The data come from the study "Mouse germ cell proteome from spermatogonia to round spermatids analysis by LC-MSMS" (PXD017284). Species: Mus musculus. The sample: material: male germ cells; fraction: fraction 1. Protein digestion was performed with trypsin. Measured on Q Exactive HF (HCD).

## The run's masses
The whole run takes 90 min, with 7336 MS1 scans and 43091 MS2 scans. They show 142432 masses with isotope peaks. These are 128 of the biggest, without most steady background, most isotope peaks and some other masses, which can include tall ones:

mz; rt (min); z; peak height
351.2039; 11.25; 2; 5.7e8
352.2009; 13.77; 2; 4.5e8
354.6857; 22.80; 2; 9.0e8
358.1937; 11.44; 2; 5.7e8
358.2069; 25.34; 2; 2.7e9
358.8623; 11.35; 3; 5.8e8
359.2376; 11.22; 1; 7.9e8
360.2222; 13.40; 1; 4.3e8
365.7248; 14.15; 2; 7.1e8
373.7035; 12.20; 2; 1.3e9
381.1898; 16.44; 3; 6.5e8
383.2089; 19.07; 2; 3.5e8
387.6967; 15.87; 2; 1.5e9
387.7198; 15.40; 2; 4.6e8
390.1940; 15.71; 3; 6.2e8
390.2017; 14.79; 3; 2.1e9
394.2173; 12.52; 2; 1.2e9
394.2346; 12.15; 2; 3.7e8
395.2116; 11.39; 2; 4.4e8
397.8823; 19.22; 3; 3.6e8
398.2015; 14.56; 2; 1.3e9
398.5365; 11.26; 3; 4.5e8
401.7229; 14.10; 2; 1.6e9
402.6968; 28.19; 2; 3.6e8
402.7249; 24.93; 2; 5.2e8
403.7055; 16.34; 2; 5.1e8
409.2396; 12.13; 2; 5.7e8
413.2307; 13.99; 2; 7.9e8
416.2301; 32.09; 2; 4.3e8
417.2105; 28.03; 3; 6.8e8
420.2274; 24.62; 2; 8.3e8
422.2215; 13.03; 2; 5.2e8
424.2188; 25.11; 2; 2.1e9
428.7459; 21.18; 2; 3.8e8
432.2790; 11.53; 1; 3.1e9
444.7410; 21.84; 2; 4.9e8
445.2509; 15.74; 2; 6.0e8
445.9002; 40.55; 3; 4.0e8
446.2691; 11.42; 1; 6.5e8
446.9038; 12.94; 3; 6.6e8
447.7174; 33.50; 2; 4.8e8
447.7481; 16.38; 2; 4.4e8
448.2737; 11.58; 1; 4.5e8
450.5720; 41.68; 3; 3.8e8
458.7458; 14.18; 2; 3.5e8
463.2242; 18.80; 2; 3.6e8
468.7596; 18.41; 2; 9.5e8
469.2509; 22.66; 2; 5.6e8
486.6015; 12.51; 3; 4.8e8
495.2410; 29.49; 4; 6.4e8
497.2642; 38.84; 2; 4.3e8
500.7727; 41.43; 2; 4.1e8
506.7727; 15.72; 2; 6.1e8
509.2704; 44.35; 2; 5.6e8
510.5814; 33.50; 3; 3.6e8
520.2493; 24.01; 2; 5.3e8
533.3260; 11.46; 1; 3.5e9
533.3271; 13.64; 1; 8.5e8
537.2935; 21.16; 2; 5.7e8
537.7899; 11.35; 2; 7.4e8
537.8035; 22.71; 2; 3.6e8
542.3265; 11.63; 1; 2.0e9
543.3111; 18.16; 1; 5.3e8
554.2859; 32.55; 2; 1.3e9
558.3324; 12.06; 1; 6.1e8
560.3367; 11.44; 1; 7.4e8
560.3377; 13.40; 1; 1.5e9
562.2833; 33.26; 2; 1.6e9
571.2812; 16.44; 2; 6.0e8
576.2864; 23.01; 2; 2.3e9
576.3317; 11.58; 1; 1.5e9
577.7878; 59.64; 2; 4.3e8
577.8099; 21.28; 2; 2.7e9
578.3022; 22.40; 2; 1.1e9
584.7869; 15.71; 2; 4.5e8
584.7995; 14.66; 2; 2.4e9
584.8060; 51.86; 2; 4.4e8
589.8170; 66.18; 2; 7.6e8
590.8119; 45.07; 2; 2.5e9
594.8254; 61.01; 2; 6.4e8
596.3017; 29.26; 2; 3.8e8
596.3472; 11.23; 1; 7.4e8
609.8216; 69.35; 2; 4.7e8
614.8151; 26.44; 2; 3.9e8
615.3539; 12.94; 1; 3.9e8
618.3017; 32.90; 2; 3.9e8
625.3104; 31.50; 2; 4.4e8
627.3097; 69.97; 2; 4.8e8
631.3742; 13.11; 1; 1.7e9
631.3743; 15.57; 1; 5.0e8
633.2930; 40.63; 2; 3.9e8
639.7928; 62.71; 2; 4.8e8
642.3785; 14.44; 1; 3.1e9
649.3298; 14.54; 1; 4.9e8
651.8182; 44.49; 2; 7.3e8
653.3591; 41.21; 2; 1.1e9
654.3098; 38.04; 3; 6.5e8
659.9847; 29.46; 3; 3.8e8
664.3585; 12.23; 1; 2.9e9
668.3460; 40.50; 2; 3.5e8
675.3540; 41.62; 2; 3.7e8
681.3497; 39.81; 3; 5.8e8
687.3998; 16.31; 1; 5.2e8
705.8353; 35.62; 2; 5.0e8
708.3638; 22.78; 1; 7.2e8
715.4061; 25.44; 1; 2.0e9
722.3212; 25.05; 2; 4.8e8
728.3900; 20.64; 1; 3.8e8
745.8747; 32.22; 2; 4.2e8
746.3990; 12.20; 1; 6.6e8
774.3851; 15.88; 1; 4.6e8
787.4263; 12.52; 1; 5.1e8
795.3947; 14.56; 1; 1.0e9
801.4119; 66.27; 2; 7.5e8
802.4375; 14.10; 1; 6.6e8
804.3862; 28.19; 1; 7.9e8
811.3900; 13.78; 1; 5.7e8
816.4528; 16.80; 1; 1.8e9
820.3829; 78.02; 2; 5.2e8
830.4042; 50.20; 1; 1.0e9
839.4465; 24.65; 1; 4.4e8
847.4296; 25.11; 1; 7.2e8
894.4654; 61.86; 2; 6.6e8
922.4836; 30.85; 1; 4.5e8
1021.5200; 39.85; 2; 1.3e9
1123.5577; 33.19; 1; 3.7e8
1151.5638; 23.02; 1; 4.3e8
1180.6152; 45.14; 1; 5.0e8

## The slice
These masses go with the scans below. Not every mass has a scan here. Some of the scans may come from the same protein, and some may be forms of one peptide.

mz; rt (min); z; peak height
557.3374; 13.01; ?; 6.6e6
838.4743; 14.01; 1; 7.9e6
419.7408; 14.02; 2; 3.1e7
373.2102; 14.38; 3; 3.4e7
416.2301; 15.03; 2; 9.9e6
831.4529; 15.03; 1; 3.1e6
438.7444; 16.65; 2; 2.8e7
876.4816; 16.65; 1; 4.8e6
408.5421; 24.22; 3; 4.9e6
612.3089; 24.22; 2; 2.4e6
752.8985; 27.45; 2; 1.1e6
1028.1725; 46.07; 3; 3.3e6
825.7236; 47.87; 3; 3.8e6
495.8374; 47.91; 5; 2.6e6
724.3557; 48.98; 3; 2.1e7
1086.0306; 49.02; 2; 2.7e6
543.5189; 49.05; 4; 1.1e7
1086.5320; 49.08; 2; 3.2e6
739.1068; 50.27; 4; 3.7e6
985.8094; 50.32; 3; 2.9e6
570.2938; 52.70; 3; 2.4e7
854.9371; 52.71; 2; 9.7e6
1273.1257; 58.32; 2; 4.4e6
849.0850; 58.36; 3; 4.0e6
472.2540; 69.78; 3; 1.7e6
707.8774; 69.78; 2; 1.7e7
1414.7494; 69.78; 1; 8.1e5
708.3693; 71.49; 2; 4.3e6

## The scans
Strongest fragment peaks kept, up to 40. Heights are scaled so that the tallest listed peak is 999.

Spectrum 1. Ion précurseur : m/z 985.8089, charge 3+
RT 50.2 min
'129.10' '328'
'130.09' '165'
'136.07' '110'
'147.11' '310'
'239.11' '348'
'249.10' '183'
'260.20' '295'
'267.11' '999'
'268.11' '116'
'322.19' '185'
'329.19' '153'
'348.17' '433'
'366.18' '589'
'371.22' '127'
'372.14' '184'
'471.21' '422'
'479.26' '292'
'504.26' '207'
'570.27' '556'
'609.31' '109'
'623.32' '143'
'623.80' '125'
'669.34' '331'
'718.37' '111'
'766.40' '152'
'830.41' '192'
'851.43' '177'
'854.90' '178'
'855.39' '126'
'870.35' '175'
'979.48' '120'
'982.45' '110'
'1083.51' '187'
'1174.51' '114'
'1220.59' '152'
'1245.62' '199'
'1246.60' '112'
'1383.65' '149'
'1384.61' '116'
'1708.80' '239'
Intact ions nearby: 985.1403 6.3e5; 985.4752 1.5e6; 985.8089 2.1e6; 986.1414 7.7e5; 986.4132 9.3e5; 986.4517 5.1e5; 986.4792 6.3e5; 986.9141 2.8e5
Peaks accounted for:
147.11 → y1
260.20 → y2
504.26 → y4
766.40 → y6
1083.51 → y9
1220.59 → y10
1383.65 → y11
1708.80 → y14
854.90 → y14++
267.11 → b2
366.18 → b3
479.26 → b4
851.43 → b7
1245.62 → b11
623.32 → b11++
129.10 → y1-H2O
130.09 → y1-NH3
249.10 → b2-H2O
348.17 → b3-H2O
239.11 → a2
136.07 → imm. Y
Ranking: {"HEVLKEN[Deamidated]GVTHPIDYHTTDYVDEIK as its M+2 isotope": 0.90}

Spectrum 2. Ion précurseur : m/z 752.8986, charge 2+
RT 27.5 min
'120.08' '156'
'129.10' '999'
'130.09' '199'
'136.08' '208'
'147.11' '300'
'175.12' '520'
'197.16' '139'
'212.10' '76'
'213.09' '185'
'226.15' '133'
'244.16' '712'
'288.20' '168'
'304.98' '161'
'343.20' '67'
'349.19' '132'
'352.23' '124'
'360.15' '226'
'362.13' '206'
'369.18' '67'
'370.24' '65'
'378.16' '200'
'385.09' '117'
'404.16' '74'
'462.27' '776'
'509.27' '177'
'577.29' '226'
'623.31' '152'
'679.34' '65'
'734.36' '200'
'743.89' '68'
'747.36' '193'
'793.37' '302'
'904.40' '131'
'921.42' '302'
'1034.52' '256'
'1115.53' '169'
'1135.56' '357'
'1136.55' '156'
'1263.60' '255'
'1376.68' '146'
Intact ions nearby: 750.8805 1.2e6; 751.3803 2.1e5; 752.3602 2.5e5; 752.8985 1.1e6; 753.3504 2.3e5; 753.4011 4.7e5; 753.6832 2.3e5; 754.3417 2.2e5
Peaks accounted for:
175.12 → y1
288.20 → y2
462.27 → y4
577.29 → y5
793.37 → y7
921.42 → y8
1034.52 → y9
1135.56 → y10
1263.60 → y11
1376.68 → y12
370.24 → b3
904.40 → y8-NH3
623.31 → y11-H2O++
352.23 → b3-H2O
743.89 → precursor-H2O++
343.20 → internal-LQT
Ranking: {"KLQTLQSEN[Deamidated]SSLR": 0.99}

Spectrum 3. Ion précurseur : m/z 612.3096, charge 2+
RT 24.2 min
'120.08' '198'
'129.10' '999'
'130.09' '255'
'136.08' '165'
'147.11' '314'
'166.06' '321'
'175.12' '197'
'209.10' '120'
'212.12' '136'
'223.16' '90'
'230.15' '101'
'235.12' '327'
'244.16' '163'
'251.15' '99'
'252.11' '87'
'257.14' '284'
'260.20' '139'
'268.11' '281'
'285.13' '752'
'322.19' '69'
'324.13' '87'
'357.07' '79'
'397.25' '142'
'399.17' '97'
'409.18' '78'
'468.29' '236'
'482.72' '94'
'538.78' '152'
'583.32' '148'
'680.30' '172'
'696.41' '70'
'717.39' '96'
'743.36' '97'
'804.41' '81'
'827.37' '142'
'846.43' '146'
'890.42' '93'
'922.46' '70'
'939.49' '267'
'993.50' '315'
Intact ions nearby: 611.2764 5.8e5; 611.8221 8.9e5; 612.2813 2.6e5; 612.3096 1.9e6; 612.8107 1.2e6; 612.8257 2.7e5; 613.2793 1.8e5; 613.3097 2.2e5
Peaks accounted for:
147.11 → y1
260.20 → y2
397.25 → y3
468.29 → y4
583.32 → y5
696.41 → y6
939.49 → y8
538.78 → y9++
285.13 → b2
399.17 → b3
827.37 → b7
482.72 → b8++
129.10 → y1-H2O
130.09 → y1-NH3
922.46 → y8-NH3
257.14 → a2
209.10 → internal-AH
223.16 → internal-HI-CO
251.15 → internal-HI
252.11 → internal-HN
322.19 → internal-AHI
324.13 → internal-N[Deamidated]AH
120.08 → imm. F
Ranking: {"FHNELN[Deamidated]AHIK": 0.99}

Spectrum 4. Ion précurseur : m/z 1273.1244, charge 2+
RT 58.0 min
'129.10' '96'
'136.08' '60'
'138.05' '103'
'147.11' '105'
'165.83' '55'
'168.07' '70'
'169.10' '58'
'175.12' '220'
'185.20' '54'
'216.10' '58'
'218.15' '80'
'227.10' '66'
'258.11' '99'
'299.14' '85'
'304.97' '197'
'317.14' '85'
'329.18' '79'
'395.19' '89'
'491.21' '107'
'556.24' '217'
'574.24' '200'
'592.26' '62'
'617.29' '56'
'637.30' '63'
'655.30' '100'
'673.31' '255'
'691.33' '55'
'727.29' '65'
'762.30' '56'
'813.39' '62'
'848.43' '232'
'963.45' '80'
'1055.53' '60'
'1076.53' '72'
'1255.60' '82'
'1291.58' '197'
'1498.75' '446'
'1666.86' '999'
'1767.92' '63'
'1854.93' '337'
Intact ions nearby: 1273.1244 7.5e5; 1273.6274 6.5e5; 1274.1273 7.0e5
Peaks accounted for:
147.11 → y1
218.15 → y2
848.43 → y8
963.45 → y9
1076.53 → y10
1498.75 → y14
1666.86 → y16
1767.92 → y17
1854.93 → y18
491.21 → b5
592.26 → b6
691.33 → b7
129.10 → y1-H2O
329.18 → y3-H2O
258.11 → b3-H2O
574.24 → b6-H2O
673.31 → b7-H2O
1255.60 → b13-H2O
169.10 → internal-PA
216.10 → internal-SQ
227.10 → internal-PE
299.14 → internal-TSQ-H2O
317.14 → internal-TSQ
395.19 → internal-PAPE
Ranking: {"SSTSQTVSTPAPEPVIDSTEAIEAK": 0.90}

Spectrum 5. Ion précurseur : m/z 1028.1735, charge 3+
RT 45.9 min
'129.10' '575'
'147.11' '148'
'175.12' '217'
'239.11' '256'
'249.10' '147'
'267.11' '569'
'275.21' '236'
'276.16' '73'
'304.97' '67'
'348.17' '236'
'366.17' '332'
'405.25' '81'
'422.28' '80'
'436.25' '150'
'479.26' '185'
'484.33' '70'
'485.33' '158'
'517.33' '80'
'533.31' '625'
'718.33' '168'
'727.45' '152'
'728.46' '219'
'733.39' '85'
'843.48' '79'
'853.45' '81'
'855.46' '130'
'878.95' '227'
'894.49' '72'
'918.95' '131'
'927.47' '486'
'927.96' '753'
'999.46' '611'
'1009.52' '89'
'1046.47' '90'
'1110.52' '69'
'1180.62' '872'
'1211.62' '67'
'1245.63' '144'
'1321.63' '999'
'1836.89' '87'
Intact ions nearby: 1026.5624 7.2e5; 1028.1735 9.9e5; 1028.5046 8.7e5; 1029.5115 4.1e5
Peaks accounted for:
147.11 → y1
275.21 → y2
517.33 → y4
894.49 → y7
1009.52 → y8
1211.62 → y10
1836.89 → y15
918.95 → y15++
267.11 → b2
366.17 → b3
479.26 → b4
1245.63 → b11
129.10 → y1-H2O
249.10 → b2-H2O
348.17 → b3-H2O
239.11 → a2
Ranking: {"HEVLKEN[Deamidated]GVTHPIDYHTTDYVDEIKK as its M+1 isotope": 0.90}

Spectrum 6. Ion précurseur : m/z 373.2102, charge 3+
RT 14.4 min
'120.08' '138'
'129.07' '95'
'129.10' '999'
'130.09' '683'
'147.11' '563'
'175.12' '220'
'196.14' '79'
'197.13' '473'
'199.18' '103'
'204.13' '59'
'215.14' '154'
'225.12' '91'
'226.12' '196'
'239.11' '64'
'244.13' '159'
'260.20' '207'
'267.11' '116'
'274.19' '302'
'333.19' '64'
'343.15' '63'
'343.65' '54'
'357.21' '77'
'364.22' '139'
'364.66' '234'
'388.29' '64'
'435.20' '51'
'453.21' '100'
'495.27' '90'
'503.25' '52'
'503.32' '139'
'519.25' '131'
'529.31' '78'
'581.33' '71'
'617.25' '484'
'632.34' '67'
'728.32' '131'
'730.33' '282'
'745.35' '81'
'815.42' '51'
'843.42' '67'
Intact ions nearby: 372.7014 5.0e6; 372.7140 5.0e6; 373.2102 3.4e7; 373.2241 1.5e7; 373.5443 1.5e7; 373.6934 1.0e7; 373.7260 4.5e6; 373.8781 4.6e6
Peaks accounted for: -
Ranking: no confident match

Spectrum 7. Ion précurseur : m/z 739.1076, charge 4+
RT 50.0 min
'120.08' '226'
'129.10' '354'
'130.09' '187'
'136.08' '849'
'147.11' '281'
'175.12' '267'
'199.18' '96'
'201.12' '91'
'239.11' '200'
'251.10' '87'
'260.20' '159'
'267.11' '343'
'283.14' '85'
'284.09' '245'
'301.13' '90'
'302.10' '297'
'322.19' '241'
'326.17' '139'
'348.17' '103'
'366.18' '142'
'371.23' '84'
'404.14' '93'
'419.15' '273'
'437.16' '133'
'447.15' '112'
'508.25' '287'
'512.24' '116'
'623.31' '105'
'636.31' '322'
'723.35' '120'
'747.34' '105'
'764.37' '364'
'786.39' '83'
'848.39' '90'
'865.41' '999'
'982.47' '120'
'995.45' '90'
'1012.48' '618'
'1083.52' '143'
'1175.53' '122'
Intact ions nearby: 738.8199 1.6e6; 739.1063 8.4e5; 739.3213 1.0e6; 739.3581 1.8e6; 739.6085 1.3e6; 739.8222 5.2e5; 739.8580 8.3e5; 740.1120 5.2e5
Peaks accounted for:
147.11 → y1
260.20 → y2
982.47 → y8
1083.52 → y9
267.11 → b2
366.18 → b3
623.31 → b11++
129.10 → y1-H2O
130.09 → y1-NH3
371.23 → y3-H2O
348.17 → b3-H2O
239.11 → a2
284.09 → internal-EN[Deamidated]G-H2O
302.10 → internal-EN[Deamidated]G
326.17 → internal-PID
136.08 → imm. Y
Ranking: {"HEVLKEN[Deamidated]GVTHPIDYHTTDYVDEIK": 0.80}

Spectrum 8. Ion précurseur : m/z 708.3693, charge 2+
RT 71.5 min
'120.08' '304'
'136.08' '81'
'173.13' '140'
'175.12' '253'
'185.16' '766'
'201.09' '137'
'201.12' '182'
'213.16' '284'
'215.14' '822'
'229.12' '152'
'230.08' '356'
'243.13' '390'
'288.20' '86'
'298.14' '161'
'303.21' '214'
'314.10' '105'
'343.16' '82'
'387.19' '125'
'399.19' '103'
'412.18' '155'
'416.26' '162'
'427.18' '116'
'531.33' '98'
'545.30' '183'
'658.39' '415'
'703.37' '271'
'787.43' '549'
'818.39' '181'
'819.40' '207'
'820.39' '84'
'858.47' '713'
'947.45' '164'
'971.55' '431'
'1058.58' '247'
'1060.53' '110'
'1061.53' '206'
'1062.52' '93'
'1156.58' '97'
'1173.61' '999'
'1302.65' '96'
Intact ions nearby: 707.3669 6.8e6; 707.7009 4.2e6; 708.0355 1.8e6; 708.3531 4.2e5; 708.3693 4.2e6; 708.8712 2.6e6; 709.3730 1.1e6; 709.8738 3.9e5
Peaks accounted for:
175.12 → y1
288.20 → y2
416.26 → y3
545.30 → y4
658.39 → y5
787.43 → y6
858.47 → y7
971.55 → y8
1058.58 → y9
1173.61 → y10
1302.65 → y11
243.13 → b2
1156.58 → y10-NH3
427.18 → b4-H2O
215.14 → a2
173.13 → internal-SL-CO
201.09 → internal-AE
201.12 → internal-SL
387.19 → internal-N[Deamidated]SLA
Ranking: {"LEN[Deamidated]SLAELEQLR": 0.99}

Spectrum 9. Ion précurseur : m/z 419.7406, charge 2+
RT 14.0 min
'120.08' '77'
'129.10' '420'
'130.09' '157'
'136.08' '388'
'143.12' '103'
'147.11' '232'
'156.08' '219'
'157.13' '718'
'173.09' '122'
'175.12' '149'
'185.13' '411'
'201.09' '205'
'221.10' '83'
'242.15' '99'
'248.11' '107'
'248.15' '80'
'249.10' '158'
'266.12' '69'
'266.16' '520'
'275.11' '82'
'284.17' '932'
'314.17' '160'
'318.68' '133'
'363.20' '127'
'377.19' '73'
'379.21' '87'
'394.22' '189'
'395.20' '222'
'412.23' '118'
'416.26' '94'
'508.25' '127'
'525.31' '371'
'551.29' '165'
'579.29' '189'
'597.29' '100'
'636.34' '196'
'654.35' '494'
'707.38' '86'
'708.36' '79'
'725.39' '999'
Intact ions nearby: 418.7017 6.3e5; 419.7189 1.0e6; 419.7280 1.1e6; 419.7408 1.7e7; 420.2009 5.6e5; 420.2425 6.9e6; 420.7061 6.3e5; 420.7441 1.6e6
Peaks accounted for:
147.11 → y1
284.17 → y2
412.23 → y3
525.31 → y4
654.35 → y5
725.39 → y6
363.20 → y6++
185.13 → b2
314.17 → b3
129.10 → y1-H2O
130.09 → y1-NH3
266.16 → y2-H2O
394.22 → y3-H2O
395.20 → y3-NH3
636.34 → y5-H2O
318.68 → y5-H2O++
707.38 → y6-H2O
708.36 → y6-NH3
157.13 → a2
173.09 → internal-AE-CO
201.09 → internal-AE
242.15 → internal-LQ
266.12 → internal-QH
379.21 → internal-LQH
508.25 → internal-ELQH
Ranking: {"IAELQHK": 0.99}

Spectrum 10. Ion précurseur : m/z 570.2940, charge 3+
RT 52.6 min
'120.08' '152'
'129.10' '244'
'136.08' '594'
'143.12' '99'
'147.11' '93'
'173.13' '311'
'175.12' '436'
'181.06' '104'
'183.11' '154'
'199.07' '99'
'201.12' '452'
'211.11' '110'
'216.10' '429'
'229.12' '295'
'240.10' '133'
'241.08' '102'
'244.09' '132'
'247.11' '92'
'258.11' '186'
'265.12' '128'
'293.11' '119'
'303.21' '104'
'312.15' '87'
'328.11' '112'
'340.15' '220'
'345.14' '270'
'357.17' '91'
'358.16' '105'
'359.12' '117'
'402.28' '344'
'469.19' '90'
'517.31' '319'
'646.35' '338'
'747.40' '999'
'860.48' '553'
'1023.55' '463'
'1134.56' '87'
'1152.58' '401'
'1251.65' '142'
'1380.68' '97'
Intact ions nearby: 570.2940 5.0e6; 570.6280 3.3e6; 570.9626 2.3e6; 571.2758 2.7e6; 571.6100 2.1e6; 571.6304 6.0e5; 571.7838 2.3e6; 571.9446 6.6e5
Peaks accounted for:
175.12 → y1
303.21 → y2
402.28 → y3
517.31 → y4
646.35 → y5
747.40 → y6
860.48 → y7
1023.55 → y8
1152.58 → y9
1251.65 → y10
201.12 → b2
1134.56 → y9-H2O
183.11 → b2-H2O
312.15 → b3-NH3
173.13 → a2
211.11 → internal-EV-H2O
216.10 → internal-SQ
229.12 → internal-EV
240.10 → internal-QE-H2O
258.11 → internal-QE
265.12 → internal-EY-CO
293.11 → internal-EY
340.15 → internal-EVE-H2O
345.14 → internal-SQE
357.17 → internal-QEV
358.16 → internal-EVE
136.08 → imm. Y
Ranking: {"LSQEVEYLTEDVKR": 0.99}

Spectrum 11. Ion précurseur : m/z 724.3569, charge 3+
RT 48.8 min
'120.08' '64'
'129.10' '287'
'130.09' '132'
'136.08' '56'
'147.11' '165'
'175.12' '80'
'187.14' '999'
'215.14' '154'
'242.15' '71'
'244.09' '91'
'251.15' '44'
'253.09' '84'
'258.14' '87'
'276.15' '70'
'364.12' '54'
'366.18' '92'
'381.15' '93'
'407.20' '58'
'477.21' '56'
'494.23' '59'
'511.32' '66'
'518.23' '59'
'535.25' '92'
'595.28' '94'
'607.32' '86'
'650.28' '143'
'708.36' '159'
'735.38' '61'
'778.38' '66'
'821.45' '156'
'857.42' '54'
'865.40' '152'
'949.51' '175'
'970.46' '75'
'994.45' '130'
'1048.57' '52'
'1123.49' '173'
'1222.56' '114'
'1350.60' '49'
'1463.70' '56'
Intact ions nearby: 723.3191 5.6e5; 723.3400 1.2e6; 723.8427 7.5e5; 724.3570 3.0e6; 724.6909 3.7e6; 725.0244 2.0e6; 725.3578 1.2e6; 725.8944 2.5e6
Peaks accounted for:
147.11 → y1
276.15 → y2
407.20 → y3
535.25 → y4
650.28 → y5
778.38 → y6
865.40 → y7
994.45 → y8
1123.49 → y9
1222.56 → y10
1463.70 → y12
857.42 → y14++
215.14 → b2
595.28 → b5
708.36 → b6
821.45 → b7
949.51 → b8
1048.57 → b9
129.10 → y1-H2O
130.09 → y1-NH3
258.14 → y2-H2O
518.23 → y4-NH3
970.46 → y16-NH3++
187.14 → a2
242.15 → internal-IQ
244.09 → internal-QD
251.15 → internal-HL
253.09 → internal-DH
366.18 → internal-DHL
381.15 → internal-QDH
494.23 → internal-IQDH
Ranking: {"TIQDHLLQVEESKDQMEK": 0.99}

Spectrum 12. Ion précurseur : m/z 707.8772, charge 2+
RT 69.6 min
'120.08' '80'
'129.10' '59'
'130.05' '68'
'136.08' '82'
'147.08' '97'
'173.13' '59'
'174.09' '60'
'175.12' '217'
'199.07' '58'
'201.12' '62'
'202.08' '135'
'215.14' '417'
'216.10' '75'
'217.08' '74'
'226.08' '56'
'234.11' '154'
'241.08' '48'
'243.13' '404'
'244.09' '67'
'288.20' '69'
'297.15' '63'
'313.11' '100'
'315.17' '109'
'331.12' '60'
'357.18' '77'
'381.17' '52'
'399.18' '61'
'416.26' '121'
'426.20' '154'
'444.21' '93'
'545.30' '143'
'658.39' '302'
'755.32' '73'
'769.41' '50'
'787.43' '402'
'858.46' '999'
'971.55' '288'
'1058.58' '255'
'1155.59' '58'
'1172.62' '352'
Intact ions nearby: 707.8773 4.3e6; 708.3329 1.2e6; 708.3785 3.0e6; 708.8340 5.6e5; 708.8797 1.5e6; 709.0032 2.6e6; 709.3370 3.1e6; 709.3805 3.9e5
Compared with scan 8, the neutral mass is about 0.98 Da lighter. The peaks in common include that scan's y2, y3, y4, y5, y6, y7, y8 and y9. Moved by the same mass: scan 8's y10 to 1172.62.
Peaks accounted for:
175.12 → y1
288.20 → y2
416.26 → y3
545.30 → y4
658.39 → y5
787.43 → y6
858.46 → y7
971.55 → y8
1058.58 → y9
1172.62 → y10
243.13 → b2
357.18 → b3
444.21 → b4
769.41 → y6-H2O
1155.59 → y10-NH3
426.20 → b4-H2O
215.14 → a2
173.13 → internal-SL-CO
174.09 → internal-NS-CO
201.12 → internal-SL
202.08 → internal-NS
216.10 → internal-EN-CO
226.08 → internal-EN-H2O
244.09 → internal-EN
297.15 → internal-NSL-H2O
313.11 → internal-ENS-H2O
315.17 → internal-NSL
331.12 → internal-ENS
Ranking: {"LENSLAELEQLR": 0.99}

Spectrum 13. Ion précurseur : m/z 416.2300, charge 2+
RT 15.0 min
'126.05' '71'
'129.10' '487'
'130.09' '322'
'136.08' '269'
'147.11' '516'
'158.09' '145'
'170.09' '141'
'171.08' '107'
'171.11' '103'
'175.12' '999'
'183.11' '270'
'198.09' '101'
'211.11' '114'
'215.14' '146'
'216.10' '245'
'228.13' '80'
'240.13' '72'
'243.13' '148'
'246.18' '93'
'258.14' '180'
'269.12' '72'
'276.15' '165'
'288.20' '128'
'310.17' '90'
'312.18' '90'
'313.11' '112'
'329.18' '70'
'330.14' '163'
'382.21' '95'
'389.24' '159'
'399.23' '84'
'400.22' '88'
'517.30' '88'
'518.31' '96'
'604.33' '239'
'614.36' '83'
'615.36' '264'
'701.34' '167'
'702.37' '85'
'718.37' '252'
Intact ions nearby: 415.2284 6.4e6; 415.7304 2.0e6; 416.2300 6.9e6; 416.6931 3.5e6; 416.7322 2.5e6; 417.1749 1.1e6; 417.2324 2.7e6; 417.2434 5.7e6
Peaks accounted for:
147.11 → y1
276.15 → y2
389.24 → y3
517.30 → y4
604.33 → y5
718.37 → y6
228.13 → b2
129.10 → y1-H2O
130.09 → y1-NH3
258.14 → y2-H2O
701.34 → y6-NH3
211.11 → b2-NH3
329.18 → internal-SQI
330.14 → internal-NSQ
Ranking: {"LNSQIEK": 0.99}

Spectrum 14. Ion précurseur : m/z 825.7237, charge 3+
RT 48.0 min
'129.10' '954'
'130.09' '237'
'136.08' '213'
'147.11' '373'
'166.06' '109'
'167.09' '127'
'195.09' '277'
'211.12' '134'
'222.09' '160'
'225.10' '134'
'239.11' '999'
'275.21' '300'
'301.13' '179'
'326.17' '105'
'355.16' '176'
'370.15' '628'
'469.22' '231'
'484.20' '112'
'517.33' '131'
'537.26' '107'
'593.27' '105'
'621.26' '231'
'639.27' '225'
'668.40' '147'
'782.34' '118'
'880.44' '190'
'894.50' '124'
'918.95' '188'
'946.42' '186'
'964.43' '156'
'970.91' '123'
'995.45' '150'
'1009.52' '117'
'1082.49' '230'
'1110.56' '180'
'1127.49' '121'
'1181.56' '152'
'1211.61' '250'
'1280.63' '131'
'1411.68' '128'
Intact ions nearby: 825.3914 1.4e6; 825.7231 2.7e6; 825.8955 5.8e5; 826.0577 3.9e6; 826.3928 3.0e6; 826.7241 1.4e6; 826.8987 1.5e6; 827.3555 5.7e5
Peaks accounted for:
147.11 → y1
275.21 → y2
517.33 → y4
894.50 → y7
1009.52 → y8
1110.56 → y9
1211.61 → y10
918.95 → y15++
639.27 → b6
964.43 → b9
1127.49 → b10
129.10 → y1-H2O
130.09 → y1-NH3
484.20 → b5-H2O
621.26 → b6-H2O
946.42 → b9-H2O
782.34 → b14-H2O++
970.91 → b17-H2O++
326.17 → internal-PID
136.08 → imm. Y
Ranking: {"EN[Deamidated]GVTHPIDYHTTDYVDEIKK": 0.95}

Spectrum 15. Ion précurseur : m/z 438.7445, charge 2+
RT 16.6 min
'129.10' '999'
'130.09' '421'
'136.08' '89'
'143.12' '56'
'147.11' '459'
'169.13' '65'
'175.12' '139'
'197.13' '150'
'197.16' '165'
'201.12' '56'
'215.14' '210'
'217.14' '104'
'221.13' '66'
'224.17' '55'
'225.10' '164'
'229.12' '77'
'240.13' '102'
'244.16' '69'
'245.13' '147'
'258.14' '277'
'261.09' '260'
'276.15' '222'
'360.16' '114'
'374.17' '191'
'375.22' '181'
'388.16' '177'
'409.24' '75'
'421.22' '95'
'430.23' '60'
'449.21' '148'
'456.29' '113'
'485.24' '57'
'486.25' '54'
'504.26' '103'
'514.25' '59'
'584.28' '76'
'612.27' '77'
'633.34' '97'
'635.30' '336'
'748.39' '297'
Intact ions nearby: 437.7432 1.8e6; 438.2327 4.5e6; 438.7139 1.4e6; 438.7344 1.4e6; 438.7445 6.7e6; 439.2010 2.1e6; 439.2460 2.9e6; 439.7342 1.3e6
Peaks accounted for:
147.11 → y1
276.15 → y2
375.22 → y3
504.26 → y4
635.30 → y5
748.39 → y6
129.10 → y1-H2O
130.09 → y1-NH3
258.14 → y2-H2O
486.25 → y4-H2O
224.17 → b2-H2O
485.24 → b4-NH3
430.23 → precursor-NH3++
360.16 → internal-MEV
374.17 → internal-LME
Ranking: {"KLMEVEK": 0.99}

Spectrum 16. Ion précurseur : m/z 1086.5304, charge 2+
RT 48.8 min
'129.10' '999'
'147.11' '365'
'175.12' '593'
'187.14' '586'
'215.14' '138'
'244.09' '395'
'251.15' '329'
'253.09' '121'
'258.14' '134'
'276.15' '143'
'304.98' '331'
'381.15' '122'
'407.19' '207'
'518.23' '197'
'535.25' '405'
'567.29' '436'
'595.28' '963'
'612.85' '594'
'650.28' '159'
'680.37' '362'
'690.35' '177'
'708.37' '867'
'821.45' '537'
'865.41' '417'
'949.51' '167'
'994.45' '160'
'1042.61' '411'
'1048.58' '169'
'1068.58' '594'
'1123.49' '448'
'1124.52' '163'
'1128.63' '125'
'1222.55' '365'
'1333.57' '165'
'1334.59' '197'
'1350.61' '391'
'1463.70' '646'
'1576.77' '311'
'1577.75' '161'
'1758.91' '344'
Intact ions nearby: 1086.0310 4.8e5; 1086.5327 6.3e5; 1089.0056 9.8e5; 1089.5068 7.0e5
Peaks accounted for:
147.11 → y1
276.15 → y2
407.19 → y3
535.25 → y4
650.28 → y5
865.41 → y7
994.45 → y8
1123.49 → y9
1222.55 → y10
1350.61 → y11
1463.70 → y12
1576.77 → y13
215.14 → b2
595.28 → b5
708.37 → b6
821.45 → b7
949.51 → b8
1048.58 → b9
129.10 → y1-H2O
258.14 → y2-H2O
518.23 → y4-NH3
690.35 → b6-H2O
187.14 → a2
567.29 → a5
244.09 → internal-QD
251.15 → internal-HL
253.09 → internal-DH
381.15 → internal-QDH
Ranking: {"TIQDHLLQVEESKDQMEK as its M+1 isotope": 0.99}

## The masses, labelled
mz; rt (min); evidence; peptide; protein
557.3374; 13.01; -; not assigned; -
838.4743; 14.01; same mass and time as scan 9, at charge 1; IAELQHK; Tpr
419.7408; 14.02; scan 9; IAELQHK; Tpr
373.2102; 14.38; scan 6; not assigned; -
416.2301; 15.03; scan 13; LNSQIEK; Tpr
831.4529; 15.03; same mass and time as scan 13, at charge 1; LNSQIEK; Tpr
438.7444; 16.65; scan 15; KLMEVEK; Tpr
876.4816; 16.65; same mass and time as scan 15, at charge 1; KLMEVEK; Tpr
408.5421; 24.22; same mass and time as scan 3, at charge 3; FHNELN[Deamidated]AHIK; Tpr
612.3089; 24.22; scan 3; FHNELN[Deamidated]AHIK; Tpr
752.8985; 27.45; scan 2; KLQTLQSEN[Deamidated]SSLR; Git2
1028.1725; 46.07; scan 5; HEVLKEN[Deamidated]GVTHPIDYHTTDYVDEIKK as its M+1 isotope; Vat1
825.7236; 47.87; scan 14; EN[Deamidated]GVTHPIDYHTTDYVDEIKK; Vat1
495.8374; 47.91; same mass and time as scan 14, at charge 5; EN[Deamidated]GVTHPIDYHTTDYVDEIKK; Vat1
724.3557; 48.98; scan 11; TIQDHLLQVEESKDQMEK; Tpr
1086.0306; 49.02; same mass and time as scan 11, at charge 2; TIQDHLLQVEESKDQMEK; Tpr
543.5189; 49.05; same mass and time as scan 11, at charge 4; TIQDHLLQVEESKDQMEK; Tpr
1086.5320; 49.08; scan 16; TIQDHLLQVEESKDQMEK as its M+1 isotope; Tpr
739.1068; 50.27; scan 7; HEVLKEN[Deamidated]GVTHPIDYHTTDYVDEIK (uncertain); Vat1, if the peptide is right
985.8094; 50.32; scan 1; HEVLKEN[Deamidated]GVTHPIDYHTTDYVDEIK as its M+2 isotope; Vat1
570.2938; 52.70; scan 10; LSQEVEYLTEDVKR; Tpr
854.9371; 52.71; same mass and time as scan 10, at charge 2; LSQEVEYLTEDVKR; Tpr
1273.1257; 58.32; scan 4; SSTSQTVSTPAPEPVIDSTEAIEAK; Tpr
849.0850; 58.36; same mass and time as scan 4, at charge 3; SSTSQTVSTPAPEPVIDSTEAIEAK; Tpr
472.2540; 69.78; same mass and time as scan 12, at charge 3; LENSLAELEQLR; Tpr
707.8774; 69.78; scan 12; LENSLAELEQLR; Tpr
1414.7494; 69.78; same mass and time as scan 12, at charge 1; LENSLAELEQLR; Tpr
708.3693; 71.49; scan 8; LEN[Deamidated]SLAELEQLR; Tpr

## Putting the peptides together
- Scans 1, 5 and 14: 3 peptides of Synaptic vesicle membrane protein VAT-1 homolog (Vat1, Q62465). These scans cover residues 239-264 of its 406 residues. Scan 7 may belong here too.
- Scans 3, 4, 8, 9, 10, 11, 12, 13, 15 and 16: 8 peptides of Nucleoprotein TPR (Tpr, F6ZDS4). These scans cover residues 208-221, 349-358, 397-414, 650-668, 719-743, 911-917 and 1081-1087 of its 2431 residues.